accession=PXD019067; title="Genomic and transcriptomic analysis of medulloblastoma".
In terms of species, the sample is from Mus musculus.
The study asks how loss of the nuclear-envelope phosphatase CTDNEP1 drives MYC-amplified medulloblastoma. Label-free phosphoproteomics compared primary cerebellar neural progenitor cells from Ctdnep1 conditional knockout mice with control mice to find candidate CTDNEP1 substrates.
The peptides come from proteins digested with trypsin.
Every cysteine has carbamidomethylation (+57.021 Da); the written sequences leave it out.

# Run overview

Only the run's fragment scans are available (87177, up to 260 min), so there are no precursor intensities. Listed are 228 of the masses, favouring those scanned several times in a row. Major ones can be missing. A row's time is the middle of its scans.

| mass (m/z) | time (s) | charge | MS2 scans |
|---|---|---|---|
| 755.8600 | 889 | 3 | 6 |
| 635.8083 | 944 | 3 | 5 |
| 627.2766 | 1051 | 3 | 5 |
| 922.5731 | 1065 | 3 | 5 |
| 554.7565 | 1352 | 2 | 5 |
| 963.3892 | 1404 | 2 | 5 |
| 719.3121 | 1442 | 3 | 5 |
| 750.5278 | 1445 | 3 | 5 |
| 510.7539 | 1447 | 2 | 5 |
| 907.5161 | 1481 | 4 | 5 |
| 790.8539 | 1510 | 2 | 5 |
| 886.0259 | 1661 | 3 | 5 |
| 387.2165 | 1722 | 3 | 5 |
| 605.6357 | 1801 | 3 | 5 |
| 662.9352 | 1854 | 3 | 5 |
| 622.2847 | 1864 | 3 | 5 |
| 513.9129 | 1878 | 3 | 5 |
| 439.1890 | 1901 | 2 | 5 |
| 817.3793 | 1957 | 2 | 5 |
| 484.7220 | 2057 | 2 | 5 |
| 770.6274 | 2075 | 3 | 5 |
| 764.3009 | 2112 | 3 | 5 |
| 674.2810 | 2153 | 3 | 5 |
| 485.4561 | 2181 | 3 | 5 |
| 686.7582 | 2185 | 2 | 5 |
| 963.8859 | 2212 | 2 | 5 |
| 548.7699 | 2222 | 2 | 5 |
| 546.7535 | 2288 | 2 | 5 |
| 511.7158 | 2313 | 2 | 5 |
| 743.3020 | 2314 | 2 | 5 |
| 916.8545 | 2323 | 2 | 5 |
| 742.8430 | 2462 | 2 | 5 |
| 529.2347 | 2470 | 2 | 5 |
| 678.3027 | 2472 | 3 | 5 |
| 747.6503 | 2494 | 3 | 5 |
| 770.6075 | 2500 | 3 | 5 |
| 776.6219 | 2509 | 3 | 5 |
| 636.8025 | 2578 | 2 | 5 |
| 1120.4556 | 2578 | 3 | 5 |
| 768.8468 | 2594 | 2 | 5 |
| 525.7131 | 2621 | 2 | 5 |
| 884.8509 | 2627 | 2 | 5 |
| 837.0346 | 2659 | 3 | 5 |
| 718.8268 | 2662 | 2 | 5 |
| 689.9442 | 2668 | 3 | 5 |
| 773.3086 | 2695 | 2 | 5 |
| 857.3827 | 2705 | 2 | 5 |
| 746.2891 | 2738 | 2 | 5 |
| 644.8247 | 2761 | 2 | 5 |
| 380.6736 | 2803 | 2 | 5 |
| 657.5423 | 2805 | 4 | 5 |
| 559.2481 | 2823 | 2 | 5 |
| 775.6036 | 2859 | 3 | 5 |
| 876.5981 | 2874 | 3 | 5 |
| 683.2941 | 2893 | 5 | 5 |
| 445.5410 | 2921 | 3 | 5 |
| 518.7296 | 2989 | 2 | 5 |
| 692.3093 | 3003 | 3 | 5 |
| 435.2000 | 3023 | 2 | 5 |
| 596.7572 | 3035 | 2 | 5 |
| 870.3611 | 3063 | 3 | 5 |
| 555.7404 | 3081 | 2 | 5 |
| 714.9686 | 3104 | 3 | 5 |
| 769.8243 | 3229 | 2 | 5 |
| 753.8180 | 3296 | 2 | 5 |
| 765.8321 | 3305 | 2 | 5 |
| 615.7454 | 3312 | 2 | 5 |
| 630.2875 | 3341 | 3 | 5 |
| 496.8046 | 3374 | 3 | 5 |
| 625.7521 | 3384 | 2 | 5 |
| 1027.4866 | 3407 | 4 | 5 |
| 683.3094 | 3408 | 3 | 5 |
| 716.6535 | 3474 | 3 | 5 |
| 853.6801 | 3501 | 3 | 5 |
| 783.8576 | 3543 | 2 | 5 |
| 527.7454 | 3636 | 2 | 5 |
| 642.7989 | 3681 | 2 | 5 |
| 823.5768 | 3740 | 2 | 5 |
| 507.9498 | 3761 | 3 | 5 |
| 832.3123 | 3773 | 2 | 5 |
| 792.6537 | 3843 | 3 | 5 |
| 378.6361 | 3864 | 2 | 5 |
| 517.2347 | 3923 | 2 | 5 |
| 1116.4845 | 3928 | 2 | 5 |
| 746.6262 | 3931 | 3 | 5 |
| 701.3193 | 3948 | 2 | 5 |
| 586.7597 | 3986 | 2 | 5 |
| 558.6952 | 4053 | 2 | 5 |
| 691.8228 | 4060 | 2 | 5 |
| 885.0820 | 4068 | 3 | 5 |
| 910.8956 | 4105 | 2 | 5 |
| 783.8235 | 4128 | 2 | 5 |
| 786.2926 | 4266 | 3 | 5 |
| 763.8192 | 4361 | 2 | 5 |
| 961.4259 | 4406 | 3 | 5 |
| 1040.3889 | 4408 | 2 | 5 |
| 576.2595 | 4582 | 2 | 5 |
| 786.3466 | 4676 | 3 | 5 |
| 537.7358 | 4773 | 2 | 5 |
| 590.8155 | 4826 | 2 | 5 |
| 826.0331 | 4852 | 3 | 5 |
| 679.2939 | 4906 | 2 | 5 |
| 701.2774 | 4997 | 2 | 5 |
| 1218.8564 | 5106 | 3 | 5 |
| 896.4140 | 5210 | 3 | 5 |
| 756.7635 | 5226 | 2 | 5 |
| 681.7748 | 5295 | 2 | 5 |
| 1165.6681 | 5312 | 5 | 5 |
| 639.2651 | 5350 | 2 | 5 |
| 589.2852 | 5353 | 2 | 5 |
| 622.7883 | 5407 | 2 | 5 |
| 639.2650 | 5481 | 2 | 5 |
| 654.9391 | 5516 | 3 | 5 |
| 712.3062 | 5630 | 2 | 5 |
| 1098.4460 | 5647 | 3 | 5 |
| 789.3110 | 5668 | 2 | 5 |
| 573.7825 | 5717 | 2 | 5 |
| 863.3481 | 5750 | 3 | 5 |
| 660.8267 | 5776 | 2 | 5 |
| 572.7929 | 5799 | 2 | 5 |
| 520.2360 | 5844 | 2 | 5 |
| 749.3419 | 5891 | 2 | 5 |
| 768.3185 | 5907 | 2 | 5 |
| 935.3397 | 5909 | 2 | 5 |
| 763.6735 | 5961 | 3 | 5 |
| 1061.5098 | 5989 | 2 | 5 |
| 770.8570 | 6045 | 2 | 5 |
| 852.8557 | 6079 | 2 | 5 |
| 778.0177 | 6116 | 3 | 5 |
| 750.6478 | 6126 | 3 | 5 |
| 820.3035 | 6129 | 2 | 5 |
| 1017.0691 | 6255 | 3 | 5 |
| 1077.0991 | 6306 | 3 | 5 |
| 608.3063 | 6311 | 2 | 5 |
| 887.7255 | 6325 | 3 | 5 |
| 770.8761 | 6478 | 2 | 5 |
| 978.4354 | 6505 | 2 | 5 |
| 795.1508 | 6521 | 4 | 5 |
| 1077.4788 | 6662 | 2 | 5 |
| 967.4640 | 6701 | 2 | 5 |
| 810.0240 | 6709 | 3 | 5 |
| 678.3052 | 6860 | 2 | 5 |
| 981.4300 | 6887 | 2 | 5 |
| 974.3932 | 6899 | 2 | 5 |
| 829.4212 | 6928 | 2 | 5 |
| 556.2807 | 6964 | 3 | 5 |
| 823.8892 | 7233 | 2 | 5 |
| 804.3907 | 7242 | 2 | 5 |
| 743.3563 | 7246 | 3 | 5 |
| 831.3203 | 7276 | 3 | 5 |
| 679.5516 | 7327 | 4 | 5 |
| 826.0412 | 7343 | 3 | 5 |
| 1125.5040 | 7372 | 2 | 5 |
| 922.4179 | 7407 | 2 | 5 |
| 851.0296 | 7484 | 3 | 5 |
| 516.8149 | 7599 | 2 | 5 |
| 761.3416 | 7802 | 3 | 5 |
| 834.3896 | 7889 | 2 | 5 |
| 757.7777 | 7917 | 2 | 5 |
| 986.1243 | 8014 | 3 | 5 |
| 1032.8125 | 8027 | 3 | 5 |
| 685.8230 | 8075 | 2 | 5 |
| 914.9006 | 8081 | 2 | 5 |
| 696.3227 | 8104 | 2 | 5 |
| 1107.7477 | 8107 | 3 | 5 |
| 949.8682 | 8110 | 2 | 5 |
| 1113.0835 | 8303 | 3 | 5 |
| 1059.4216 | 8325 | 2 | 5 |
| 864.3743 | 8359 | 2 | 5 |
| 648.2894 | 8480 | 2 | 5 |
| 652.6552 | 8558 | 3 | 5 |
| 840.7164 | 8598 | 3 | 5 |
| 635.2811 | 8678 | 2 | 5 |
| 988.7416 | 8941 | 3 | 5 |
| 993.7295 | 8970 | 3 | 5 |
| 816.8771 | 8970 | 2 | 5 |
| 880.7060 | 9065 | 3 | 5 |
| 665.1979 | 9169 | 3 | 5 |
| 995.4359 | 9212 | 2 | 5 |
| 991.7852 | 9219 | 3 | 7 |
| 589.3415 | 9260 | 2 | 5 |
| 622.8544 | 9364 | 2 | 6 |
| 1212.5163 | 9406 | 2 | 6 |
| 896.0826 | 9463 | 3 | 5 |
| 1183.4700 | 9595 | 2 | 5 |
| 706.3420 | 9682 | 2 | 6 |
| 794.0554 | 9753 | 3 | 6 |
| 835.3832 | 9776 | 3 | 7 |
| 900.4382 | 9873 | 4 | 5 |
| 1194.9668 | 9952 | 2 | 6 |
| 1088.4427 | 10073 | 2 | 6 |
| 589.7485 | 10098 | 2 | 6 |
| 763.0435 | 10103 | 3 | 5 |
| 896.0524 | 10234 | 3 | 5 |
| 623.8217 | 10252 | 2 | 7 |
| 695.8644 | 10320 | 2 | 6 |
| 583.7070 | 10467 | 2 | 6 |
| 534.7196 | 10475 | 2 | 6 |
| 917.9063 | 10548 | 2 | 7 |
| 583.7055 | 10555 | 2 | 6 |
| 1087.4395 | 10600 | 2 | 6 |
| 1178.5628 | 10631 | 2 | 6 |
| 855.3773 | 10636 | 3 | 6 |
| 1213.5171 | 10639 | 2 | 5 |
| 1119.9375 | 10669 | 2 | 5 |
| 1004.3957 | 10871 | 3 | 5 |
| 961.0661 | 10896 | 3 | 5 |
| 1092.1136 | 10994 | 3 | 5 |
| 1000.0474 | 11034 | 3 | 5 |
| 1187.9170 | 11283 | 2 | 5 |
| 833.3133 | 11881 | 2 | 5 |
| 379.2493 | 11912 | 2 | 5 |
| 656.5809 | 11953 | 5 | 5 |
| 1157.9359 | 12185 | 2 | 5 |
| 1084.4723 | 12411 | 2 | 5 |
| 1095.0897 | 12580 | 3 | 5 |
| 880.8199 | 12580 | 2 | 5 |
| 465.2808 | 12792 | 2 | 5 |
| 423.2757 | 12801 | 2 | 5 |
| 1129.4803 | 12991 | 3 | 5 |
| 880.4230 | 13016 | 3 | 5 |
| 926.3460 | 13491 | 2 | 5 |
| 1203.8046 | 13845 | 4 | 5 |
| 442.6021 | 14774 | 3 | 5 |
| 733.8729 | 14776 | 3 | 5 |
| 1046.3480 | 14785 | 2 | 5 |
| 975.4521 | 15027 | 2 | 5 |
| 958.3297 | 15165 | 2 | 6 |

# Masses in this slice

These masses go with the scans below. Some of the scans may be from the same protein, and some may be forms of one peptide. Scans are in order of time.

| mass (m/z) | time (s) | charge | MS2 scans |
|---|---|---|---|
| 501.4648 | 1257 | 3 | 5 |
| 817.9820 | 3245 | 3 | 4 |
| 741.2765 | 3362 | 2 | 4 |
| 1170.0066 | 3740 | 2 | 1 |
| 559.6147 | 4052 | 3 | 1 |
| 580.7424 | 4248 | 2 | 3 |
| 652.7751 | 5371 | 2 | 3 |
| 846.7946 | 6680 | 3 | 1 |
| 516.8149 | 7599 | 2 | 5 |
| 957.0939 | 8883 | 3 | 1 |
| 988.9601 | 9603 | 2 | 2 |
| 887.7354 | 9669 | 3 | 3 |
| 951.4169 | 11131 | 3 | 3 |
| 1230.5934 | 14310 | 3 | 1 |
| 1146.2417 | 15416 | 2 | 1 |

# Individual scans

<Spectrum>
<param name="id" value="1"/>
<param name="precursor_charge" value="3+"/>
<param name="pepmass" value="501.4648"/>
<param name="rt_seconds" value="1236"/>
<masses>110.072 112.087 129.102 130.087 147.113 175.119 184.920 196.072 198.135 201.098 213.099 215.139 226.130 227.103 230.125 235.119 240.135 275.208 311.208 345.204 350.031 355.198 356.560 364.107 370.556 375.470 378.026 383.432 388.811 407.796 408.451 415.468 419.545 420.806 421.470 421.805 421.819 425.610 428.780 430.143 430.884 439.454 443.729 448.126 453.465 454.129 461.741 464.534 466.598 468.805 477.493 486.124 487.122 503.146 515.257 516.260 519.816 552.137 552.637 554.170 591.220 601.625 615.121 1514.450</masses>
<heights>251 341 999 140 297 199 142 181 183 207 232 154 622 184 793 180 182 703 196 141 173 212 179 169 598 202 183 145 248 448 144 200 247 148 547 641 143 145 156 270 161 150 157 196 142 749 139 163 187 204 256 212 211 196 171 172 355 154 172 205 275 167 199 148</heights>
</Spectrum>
Top candidate: unknown

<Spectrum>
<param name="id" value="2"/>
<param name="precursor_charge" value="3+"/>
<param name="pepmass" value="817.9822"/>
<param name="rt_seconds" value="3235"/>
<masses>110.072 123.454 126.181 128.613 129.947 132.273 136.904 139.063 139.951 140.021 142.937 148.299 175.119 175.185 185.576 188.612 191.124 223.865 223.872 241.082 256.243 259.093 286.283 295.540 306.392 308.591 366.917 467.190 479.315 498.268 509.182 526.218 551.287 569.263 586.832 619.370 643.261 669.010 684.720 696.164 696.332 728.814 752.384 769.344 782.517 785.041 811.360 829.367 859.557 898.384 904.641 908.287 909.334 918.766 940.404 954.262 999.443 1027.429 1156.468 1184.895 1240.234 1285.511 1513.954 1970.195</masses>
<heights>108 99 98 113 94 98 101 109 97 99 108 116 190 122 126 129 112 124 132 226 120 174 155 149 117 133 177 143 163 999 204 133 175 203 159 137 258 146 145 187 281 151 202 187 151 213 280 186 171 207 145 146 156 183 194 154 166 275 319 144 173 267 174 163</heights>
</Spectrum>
Top candidate: FFHHAEEEEEEEDES(+79.97)PPER (confidence 99%)
From: Inositol hexakisphosphate and diphosphoinositol-pentakisphosphate kinase (Ppip5k2, E9Q9J4)
Fragment annotation:
175.12: y1+ +R
498.27: y4+ +PPE
909.33: y7+ +DES(+79.97)
569.26: b4+
769.34: b6+ +AE
898.38: b7+ +E
1027.43: b8+ +E
1156.47: b9+ +E
1285.51: b10+ +E
643.26: b10++
696.33: y6-H3PO4+
811.36: y7-H3PO4+
940.40: y8-H3PO4+
467.19: internal HAEE
110.07: immonium H

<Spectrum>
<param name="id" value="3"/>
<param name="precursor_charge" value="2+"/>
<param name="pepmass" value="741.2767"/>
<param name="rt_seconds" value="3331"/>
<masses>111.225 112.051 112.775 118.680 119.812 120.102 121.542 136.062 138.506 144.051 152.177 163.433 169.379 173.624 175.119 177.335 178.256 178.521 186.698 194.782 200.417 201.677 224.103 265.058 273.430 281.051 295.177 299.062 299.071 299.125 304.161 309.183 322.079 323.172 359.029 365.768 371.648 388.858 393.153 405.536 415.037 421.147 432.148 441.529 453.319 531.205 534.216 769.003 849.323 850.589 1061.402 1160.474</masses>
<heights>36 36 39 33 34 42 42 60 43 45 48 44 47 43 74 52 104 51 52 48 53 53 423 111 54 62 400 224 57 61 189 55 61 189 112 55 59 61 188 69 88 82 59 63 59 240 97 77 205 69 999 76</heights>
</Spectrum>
Top candidate: S(+79.97)PGVPDAEDDDER (confidence 99%)
From: Retrotransposon-derived protein PEG10 (Peg10, Q7TN75)
Fragment annotation:
175.12: y1+ +R
304.16: y2+ +E
534.22: y4+ +DD
849.32: y7+ +AED
1061.40: y9+ +PD
531.21: y9++
1160.47: y10+ +V
265.06: b2+ +S(+79.97)P
322.08: b3+ +G
421.15: b4+ +V
224.10: b3-H3PO4+
323.17: b4-H3PO4+
393.15: a4+

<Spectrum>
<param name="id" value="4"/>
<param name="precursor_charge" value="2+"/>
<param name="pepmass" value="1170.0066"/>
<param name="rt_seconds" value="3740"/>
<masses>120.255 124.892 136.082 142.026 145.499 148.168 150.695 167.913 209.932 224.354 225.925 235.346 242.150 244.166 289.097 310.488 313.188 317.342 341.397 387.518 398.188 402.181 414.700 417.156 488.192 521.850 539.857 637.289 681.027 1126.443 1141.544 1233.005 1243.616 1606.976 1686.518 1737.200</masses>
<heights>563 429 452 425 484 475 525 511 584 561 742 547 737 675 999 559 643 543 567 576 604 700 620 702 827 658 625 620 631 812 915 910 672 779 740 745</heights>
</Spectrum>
Top candidate: IQCQAQQENLSGNNDEVS(+79.97)PK (confidence 90%)
From: Serine/threonine-protein kinase ATR (Atr, Q9JKK8)
Fragment annotation:
244.17: y2+ +PK
1126.44: y10+
242.15: b2+ +IQ
402.18: b3+ +C
313.19: y3-H3PO4+
1141.54: y11-H3PO4+

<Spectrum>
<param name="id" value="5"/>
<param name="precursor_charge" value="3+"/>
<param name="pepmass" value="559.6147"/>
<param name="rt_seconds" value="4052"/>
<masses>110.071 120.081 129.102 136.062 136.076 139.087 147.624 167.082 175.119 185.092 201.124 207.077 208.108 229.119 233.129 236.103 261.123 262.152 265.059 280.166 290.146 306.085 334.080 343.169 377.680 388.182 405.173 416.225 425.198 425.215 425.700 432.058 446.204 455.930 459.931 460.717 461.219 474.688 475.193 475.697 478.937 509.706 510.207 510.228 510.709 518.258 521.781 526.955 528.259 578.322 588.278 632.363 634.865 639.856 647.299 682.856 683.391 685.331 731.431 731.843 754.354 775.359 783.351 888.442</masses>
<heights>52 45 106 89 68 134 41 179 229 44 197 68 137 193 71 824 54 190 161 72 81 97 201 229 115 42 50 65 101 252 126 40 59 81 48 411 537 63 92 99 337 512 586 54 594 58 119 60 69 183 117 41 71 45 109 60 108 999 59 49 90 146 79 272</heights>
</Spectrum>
Top candidate: SGS(+79.97)PLLSSHVLDKEK (confidence 60%); else S(+79.97)GSPLLSSHVLDKEK (confidence 30%)
From: Myb/SANT-like DNA-binding domain-containing protein 3 (Msantd3, Q9CR78)
Fragment annotation for the first candidate:
632.36: y5+
731.43: y6+ +V
521.78: y9++ +SSH
578.32: y10++ +L
634.87: y11++ +L
683.39: y12++ +P
455.93: y12+++
129.10: y1-H2O+
526.96: precursor-H3PO4+++
110.07: immonium H

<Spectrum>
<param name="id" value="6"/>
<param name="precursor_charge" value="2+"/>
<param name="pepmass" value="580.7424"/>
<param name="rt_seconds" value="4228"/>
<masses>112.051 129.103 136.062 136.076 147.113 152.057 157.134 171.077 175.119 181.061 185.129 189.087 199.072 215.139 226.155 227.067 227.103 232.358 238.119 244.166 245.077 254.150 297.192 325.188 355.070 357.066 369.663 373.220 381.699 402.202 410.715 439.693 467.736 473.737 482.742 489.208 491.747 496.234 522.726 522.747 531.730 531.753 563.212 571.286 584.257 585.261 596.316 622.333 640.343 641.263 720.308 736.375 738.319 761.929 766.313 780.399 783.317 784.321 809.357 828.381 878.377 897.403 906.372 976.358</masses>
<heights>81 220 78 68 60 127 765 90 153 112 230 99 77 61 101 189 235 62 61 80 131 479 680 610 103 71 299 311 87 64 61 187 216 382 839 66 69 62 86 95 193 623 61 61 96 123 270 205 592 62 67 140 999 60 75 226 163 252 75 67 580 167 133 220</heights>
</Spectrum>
Top candidate: AIS(+79.97)APTS(+79.97)PTR (confidence 95%)
From: Mitochondrial dynamics protein MID51 (Mief1, Q8BGV8)
Fragment annotation:
175.12: y1+ +R
373.22: y3+ +PT
641.26: y5+ +TS(+79.97)
738.32: y6+ +P
369.66: y6++
809.36: y7+ +A
976.36: y8+ +S(+79.97)
185.13: b2+ +AI
640.34: y6-H3PO4+
720.31: y6-H2O+
878.38: y8-H3PO4+
439.69: y8-H3PO4++
496.23: y9-H3PO4++
254.15: b3-H3PO4+
325.19: b4-H3PO4+
157.13: a2+
531.75: precursor-H3PO4++

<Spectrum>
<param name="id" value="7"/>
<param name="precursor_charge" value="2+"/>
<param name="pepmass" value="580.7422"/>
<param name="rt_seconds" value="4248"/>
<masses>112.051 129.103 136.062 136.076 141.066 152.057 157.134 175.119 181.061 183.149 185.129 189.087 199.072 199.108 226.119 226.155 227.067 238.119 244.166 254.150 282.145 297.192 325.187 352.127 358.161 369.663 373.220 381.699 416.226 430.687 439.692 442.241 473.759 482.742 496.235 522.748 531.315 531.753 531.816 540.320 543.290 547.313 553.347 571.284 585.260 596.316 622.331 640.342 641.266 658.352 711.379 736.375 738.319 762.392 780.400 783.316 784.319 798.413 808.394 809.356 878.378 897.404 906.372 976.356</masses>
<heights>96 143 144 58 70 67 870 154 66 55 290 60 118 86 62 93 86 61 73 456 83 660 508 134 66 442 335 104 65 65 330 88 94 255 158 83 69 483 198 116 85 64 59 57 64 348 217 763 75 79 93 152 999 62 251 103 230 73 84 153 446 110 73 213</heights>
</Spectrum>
The same precursor as scan 6 and at about the same time. The peaks in common include that scan's b2+, y1+, y3+, y5+, y6+, y6++, y7+ and y8+.
Top candidate: AIS(+79.97)APTS(+79.97)PTR (confidence 98%)
From: Mitochondrial dynamics protein MID51 (Mief1, Q8BGV8)
Fragment annotation:
175.12: y1+ +R
373.22: y3+ +PT
641.27: y5+ +TS(+79.97)
738.32: y6+ +P
369.66: y6++
809.36: y7+ +A
976.36: y8+ +S(+79.97)
185.13: b2+ +AI
352.13: b3+ +S(+79.97)
442.24: y4-H3PO4+
543.29: y5-H3PO4+
640.34: y6-H3PO4+
711.38: y7-H3PO4+
878.38: y8-H3PO4+
439.69: y8-H3PO4++
496.24: y9-H3PO4++
254.15: b3-H3PO4+
325.19: b4-H3PO4+
157.13: a2+
531.75: precursor-H3PO4++
199.11: internal PT

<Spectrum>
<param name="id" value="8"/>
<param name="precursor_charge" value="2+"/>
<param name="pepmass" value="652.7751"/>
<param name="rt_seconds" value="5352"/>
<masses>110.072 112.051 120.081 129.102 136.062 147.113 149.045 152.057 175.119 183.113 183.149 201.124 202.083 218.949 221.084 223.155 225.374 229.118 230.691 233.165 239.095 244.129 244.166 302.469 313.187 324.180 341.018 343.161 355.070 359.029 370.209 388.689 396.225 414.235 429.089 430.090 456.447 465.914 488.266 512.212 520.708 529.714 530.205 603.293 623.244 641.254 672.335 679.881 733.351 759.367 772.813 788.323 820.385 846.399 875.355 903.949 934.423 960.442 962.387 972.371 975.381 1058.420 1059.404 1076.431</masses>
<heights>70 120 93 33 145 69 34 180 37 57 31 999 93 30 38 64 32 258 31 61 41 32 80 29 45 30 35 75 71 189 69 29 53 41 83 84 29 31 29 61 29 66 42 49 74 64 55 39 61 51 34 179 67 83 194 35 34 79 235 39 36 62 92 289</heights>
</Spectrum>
Top candidate: DLNSSFETS(+79.97)PK (confidence 98%)
From: Serine/threonine-protein kinase VRK3 (Vrk3, Q8K3G5)
Fragment annotation:
147.11: y1+ +K
244.17: y2+ +P
512.21: y4+ +TS(+79.97)
641.25: y5+ +E
788.32: y6+ +F
875.36: y7+ +S
962.39: y8+ +S
1076.43: y9+ +N
229.12: b2+ +DL
343.16: b3+ +N
129.10: y1-H2O+
313.19: y3-H3PO4+
414.24: y4-H3PO4+
623.24: y5-H2O+
1058.42: y9-H2O+
1059.40: y9-NH3+
529.71: y9-H2O++
530.21: y9-NH3++
201.12: a2+
202.08: internal NS
120.08: immonium F

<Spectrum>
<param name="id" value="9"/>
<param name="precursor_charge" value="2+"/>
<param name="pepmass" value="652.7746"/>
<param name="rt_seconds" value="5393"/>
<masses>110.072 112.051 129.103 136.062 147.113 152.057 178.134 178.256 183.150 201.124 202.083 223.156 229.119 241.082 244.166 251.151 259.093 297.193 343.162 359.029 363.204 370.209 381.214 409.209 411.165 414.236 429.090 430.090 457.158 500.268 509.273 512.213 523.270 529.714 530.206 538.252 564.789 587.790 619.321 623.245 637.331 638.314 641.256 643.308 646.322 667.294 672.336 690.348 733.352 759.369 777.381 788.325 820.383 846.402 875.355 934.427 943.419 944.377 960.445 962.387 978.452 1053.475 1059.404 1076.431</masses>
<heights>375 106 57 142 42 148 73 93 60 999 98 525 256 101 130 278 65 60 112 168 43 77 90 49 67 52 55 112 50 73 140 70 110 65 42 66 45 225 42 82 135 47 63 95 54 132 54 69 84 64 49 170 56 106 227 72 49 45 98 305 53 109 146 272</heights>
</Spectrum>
The same precursor as scan 8. Recurring here: that scan's y1+, y2+, y4+, y5+, y6+, y7+, y8+ and y9+.
Top candidate: DLNSSFETS(+79.97)PK (confidence 98%)
From: Serine/threonine-protein kinase VRK3 (Vrk3, Q8K3G5)
Fragment annotation:
147.11: y1+ +K
244.17: y2+ +P
411.17: y3+ +S(+79.97)
512.21: y4+ +T
641.26: y5+ +E
788.33: y6+ +F
875.36: y7+ +S
962.39: y8+ +S
1076.43: y9+ +N
229.12: b2+ +DL
343.16: b3+ +N
129.10: y1-H2O+
414.24: y4-H3PO4+
623.25: y5-H2O+
690.35: y6-H3PO4+
777.38: y7-H3PO4+
944.38: y8-H2O+
978.45: y9-H3PO4+
1059.40: y9-NH3+
529.71: y9-H2O++
530.21: y9-NH3++
201.12: a2+
202.08: internal NS

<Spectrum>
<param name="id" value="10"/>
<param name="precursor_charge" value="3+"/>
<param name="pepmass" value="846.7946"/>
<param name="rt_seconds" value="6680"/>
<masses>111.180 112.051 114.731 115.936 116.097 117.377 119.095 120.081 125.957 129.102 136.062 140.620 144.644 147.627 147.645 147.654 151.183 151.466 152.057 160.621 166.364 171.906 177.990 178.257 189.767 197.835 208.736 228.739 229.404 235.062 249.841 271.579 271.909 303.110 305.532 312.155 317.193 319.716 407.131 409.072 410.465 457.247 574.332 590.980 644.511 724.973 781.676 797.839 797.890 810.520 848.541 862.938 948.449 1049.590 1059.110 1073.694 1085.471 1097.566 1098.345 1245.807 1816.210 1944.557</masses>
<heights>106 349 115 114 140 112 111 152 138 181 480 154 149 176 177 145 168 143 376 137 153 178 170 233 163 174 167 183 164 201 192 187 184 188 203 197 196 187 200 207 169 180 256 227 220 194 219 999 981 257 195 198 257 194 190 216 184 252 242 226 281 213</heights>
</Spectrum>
Top candidate: none found

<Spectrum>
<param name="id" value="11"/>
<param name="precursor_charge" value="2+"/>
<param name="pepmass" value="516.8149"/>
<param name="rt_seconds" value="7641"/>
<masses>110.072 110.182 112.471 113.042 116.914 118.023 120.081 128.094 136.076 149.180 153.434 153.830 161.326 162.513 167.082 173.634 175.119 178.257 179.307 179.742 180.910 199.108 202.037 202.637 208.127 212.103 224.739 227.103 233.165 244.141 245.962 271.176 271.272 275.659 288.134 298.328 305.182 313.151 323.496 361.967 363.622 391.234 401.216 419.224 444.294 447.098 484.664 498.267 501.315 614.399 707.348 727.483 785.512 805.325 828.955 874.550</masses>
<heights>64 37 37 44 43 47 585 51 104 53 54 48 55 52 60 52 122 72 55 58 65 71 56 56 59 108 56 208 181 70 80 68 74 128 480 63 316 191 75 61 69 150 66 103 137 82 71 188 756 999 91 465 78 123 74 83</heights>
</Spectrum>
Top candidate: unidentified

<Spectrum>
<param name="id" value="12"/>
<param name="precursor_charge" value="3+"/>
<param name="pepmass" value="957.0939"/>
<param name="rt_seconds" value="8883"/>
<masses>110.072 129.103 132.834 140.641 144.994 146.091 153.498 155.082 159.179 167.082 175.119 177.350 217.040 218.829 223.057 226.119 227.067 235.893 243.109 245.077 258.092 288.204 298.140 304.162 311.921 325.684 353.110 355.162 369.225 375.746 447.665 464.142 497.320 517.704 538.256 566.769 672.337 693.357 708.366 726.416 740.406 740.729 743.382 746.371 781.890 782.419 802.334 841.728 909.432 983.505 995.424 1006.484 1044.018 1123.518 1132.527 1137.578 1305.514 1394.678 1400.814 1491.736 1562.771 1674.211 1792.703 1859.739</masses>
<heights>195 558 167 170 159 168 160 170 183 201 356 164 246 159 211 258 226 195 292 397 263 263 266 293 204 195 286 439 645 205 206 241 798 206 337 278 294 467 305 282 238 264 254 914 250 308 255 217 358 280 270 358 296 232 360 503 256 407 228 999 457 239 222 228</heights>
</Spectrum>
Top candidate: QGS(+79.97)DEWGGPAELAPGEAGPGWQDKPPR (confidence 90%)
From: Protein Smaug homolog 2 (Samd4b, Q80XS6)
Fragment annotation:
175.12: y1+ +R
369.23: y3+ +PP
497.32: y4+ +K
740.41: y6+ +QD
983.51: y8+ +GW
1137.58: y10+ +GP
1394.68: y13+ +GEA
1491.74: y14+ +P
746.37: y14++
1562.77: y15+ +A
781.89: y15++
1044.02: y21++
226.12: internal GPA
298.14: internal PAE
355.16: internal GPAE

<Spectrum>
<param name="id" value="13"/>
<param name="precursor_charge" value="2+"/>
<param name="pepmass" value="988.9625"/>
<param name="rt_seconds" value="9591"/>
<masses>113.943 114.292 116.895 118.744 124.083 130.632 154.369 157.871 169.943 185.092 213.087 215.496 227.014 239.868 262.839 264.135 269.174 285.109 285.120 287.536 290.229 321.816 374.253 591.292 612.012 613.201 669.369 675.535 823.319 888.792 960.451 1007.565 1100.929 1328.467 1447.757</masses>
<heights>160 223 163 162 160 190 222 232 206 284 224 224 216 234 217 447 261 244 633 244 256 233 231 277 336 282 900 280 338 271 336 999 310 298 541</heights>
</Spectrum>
Top candidate: S(+79.97)QSFPDVEPQLPQAPTR (confidence 80%); else SQS(+79.97)FPDVEPQLPQAPTR (confidence 10%)
From: Tensin-1 (Tns1, E9Q0S6)
Fragment annotation for the first candidate:
669.37: y6+
1007.57: y9+ +PQL
1447.76: y13+
285.12: b3-H3PO4+

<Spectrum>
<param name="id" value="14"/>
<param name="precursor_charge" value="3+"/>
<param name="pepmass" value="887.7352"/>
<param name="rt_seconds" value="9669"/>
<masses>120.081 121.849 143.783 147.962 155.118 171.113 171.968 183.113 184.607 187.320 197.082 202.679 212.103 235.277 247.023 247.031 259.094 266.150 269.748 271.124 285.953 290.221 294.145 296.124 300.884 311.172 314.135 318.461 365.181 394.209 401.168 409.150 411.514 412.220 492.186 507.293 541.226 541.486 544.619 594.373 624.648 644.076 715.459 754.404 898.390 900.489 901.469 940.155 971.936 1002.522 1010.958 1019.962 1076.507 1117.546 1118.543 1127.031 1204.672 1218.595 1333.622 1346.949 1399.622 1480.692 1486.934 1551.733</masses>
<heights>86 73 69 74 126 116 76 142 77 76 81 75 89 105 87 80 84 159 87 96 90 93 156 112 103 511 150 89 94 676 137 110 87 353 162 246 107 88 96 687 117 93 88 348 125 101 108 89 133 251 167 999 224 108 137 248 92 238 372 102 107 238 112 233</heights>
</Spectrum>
Top candidate: S(+79.97)LQTLPTDSSAFDTDTFCPPRPK (confidence 99%)
From: Mitochondrial dynamics protein MID51 (Mief1, Q8BGV8)
Fragment annotation:
594.37: y5+
754.40: y6+ +C
901.47: y7+ +F
1002.52: y8+ +T
1117.55: y9+ +D
1218.60: y10+ +T
1333.62: y11+ +D
1480.69: y12+ +F
1551.73: y13+ +A
1019.96: y18++
1076.51: y19++ +L
1127.03: y20++ +T
409.15: b3+ +S(+79.97)LQ
1010.96: y18-H2O++
183.11: b2-H3PO4+
311.17: b3-H3PO4+
412.22: b4-H3PO4+
492.19: b4-H2O+
296.12: internal PTD-H2O
314.14: internal PTD
401.17: internal PTDS
120.08: immonium F
1118.54: y9+ 13C

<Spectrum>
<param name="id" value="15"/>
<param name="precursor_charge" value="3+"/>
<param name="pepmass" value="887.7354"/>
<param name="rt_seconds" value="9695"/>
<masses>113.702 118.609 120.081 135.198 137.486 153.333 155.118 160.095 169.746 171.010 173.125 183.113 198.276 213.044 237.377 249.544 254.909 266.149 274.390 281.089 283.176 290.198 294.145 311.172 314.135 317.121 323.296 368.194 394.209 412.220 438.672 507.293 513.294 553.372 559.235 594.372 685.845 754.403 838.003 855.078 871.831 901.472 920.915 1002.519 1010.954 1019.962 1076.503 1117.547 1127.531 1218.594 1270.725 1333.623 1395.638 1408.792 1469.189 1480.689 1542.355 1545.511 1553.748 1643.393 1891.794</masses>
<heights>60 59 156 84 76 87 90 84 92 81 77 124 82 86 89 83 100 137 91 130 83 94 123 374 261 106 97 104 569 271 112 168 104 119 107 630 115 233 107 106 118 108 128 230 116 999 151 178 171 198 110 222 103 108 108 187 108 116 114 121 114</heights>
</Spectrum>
Same precursor as scan 14 and at about the same time. Recurring here: scan 14's y7+, y8+, y9+, y10+, y11+, y12+, y18++ and y19++.
Top candidate: S(+79.97)LQTLPTDSSAFDTDTFCPPRPK (confidence 99%)
From: Mitochondrial dynamics protein MID51 (Mief1, Q8BGV8)
Fragment annotation:
594.37: y5+
754.40: y6+ +C
901.47: y7+ +F
1002.52: y8+ +T
1117.55: y9+ +D
1218.59: y10+ +T
1333.62: y11+ +D
1480.69: y12+ +F
920.92: y16++
1019.96: y18++ +PT
1076.50: y19++ +L
281.09: b2+ +S(+79.97)L
1010.95: y18-H2O++
183.11: b2-H3PO4+
311.17: b3-H3PO4+
412.22: b4-H3PO4+
855.08: precursor-H3PO4+++
314.14: internal PTD
559.24: internal PTDSSA
120.08: immonium F

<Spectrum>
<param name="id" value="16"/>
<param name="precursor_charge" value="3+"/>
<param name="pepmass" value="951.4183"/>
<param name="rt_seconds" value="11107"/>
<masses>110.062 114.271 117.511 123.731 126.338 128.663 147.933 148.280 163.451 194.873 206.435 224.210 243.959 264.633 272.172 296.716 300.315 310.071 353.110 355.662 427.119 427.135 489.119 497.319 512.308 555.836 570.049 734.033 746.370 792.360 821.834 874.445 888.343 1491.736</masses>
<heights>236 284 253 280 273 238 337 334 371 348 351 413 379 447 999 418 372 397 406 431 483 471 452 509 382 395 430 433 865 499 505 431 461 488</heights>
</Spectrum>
Against scan 12, the neutral mass is about 17.03 Da lighter. Recurring here: that scan's y4+, y14+ and y14++.
Top candidate: (-17.03)-QGS(+79.97)DEWGGPAELAPGEAGPGWQDKPPR (confidence 60%); else something else (confidence 40%)
From: Protein Smaug homolog 2 (Samd4b, Q80XS6), if the peptide is right
Fragment annotation:
272.17: y2+ +PR
497.32: y4+ +KP
1491.74: y14+
746.37: y14++
353.11: b4-H3PO4+

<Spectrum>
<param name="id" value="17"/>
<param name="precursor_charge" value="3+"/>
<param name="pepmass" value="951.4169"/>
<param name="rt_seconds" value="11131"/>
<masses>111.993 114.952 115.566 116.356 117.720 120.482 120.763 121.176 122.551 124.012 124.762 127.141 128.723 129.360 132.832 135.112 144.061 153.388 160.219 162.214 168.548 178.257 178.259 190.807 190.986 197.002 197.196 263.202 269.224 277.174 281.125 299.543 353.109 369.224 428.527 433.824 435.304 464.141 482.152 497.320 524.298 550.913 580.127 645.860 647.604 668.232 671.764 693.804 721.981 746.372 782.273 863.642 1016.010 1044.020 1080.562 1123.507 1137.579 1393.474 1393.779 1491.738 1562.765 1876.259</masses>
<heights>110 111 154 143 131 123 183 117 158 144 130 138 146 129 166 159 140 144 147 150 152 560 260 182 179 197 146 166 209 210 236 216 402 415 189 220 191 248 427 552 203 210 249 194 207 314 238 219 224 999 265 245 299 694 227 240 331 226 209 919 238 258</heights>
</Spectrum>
Relative to scan 12, the neutral mass is about 17.03 Da lighter. Shared peaks include scan 12's y3+, y4+, y10+, y14+, y14++, y15+ and y21++.
Top candidate: (-17.03)-QGS(+79.97)DEWGGPAELAPGEAGPGWQDKPPR (confidence 90%)
From: Protein Smaug homolog 2 (Samd4b, Q80XS6)
Fragment annotation:
369.22: y3+ +PPR
497.32: y4+ +K
1080.56: y9+
1137.58: y10+ +G
1491.74: y14+
746.37: y14++
1562.77: y15+ +A
1044.02: y21++
580.13: b5+
353.11: b4-H3PO4+
482.15: b5-H3PO4+
668.23: b6-H3PO4+
782.27: b8-H3PO4+

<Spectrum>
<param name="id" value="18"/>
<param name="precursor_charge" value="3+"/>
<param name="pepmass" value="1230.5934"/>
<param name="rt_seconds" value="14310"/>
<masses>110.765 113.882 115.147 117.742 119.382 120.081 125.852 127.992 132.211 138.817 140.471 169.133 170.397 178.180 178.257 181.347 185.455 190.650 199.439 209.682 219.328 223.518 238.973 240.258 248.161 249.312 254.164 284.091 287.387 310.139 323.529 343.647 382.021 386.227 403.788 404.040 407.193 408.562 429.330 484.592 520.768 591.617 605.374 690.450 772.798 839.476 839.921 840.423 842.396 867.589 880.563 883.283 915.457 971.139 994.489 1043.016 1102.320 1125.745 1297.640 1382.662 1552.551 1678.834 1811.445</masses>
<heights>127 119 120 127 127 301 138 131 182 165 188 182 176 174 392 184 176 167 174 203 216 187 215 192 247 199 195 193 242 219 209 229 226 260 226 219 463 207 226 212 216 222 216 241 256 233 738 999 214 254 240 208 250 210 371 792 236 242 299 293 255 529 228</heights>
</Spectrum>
Top candidate: TS(+79.97)PSVASLSENELPLPPPDPPGYVCSLTEDLVTK (confidence 25%); else TSPS(+79.97)VASLSENELPLPPPDPPGYVCSLTEDLVTK (confidence 10%); else TSPSVAS(+79.97)LSENELPLPPPDPPGYVCSLTEDLVTK (confidence 10%); else TSPSVASLS(+79.97)ENELPLPPPDPPGYVCSLTEDLVTK (confidence 5%); else something else (confidence 50%)
From: Alpha-tocopherol transfer protein-like (Ttpal, Q9D3D0), if the peptide is right
Fragment annotation for the first candidate:
248.16: y2+ +TK
1678.83: y15+
839.92: y15++
994.49: y18++ +PPD
1043.02: y19++ +P
840.42: y15++ 13C

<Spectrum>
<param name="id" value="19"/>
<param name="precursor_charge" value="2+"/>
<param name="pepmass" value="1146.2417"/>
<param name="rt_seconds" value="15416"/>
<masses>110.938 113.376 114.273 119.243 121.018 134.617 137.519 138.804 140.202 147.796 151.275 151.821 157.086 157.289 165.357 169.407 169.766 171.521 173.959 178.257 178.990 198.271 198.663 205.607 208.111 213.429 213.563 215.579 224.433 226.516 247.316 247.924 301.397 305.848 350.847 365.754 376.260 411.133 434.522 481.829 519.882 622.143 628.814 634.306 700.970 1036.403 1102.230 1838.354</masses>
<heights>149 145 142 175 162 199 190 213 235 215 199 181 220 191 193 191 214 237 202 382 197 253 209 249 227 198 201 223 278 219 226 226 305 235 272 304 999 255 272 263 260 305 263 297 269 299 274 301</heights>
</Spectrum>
Top candidate: no peptide assigned

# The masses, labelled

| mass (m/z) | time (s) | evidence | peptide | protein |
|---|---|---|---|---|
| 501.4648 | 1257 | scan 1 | unlabelled | - |
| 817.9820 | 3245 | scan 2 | FFHHAEEEEEEEDES(+79.97)PPER | Ppip5k2 |
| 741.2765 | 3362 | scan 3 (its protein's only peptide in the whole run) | S(+79.97)PGVPDAEDDDER | Peg10 (rests on one peptide) |
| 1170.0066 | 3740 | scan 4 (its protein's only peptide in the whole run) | IQCQAQQENLSGNNDEVS(+79.97)PK | Atr (rests on one peptide) |
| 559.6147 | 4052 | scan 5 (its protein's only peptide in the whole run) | SGS(+79.97)PLLSSHVLDKEK (site uncertain) | Msantd3 (rests on one peptide) |
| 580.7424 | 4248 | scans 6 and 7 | AIS(+79.97)APTS(+79.97)PTR | Mief1 |
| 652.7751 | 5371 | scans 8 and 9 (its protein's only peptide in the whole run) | DLNSSFETS(+79.97)PK | Vrk3 (rests on one peptide) |
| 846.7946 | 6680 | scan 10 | unlabelled | - |
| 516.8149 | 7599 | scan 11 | unlabelled | - |
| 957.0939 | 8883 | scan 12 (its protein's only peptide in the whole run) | QGS(+79.97)DEWGGPAELAPGEAGPGWQDKPPR | Samd4b (rests on one peptide) |
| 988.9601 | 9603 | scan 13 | S(+79.97)QSFPDVEPQLPQAPTR (site uncertain) | Tns1 |
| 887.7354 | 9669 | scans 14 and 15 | S(+79.97)LQTLPTDSSAFDTDTFCPPRPK | Mief1 |
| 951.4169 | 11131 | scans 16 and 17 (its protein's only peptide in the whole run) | (-17.03)-QGS(+79.97)DEWGGPAELAPGEAGPGWQDKPPR | Samd4b (rests on one peptide) |
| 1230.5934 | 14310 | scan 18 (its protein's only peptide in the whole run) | TS(+79.97)PSVASLSENELPLPPPDPPGYVCSLTEDLVTK (only a guess) | Ttpal, if the peptide is right (rests on one peptide) |
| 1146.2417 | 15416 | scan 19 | unlabelled | - |

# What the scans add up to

- Scans 6, 7, 14 and 15: 2 peptides of Mitochondrial dynamics protein MID51 (Mief1, Q8BGV8). These scans cover residues 53-62 and 94-116 of its 463 residues.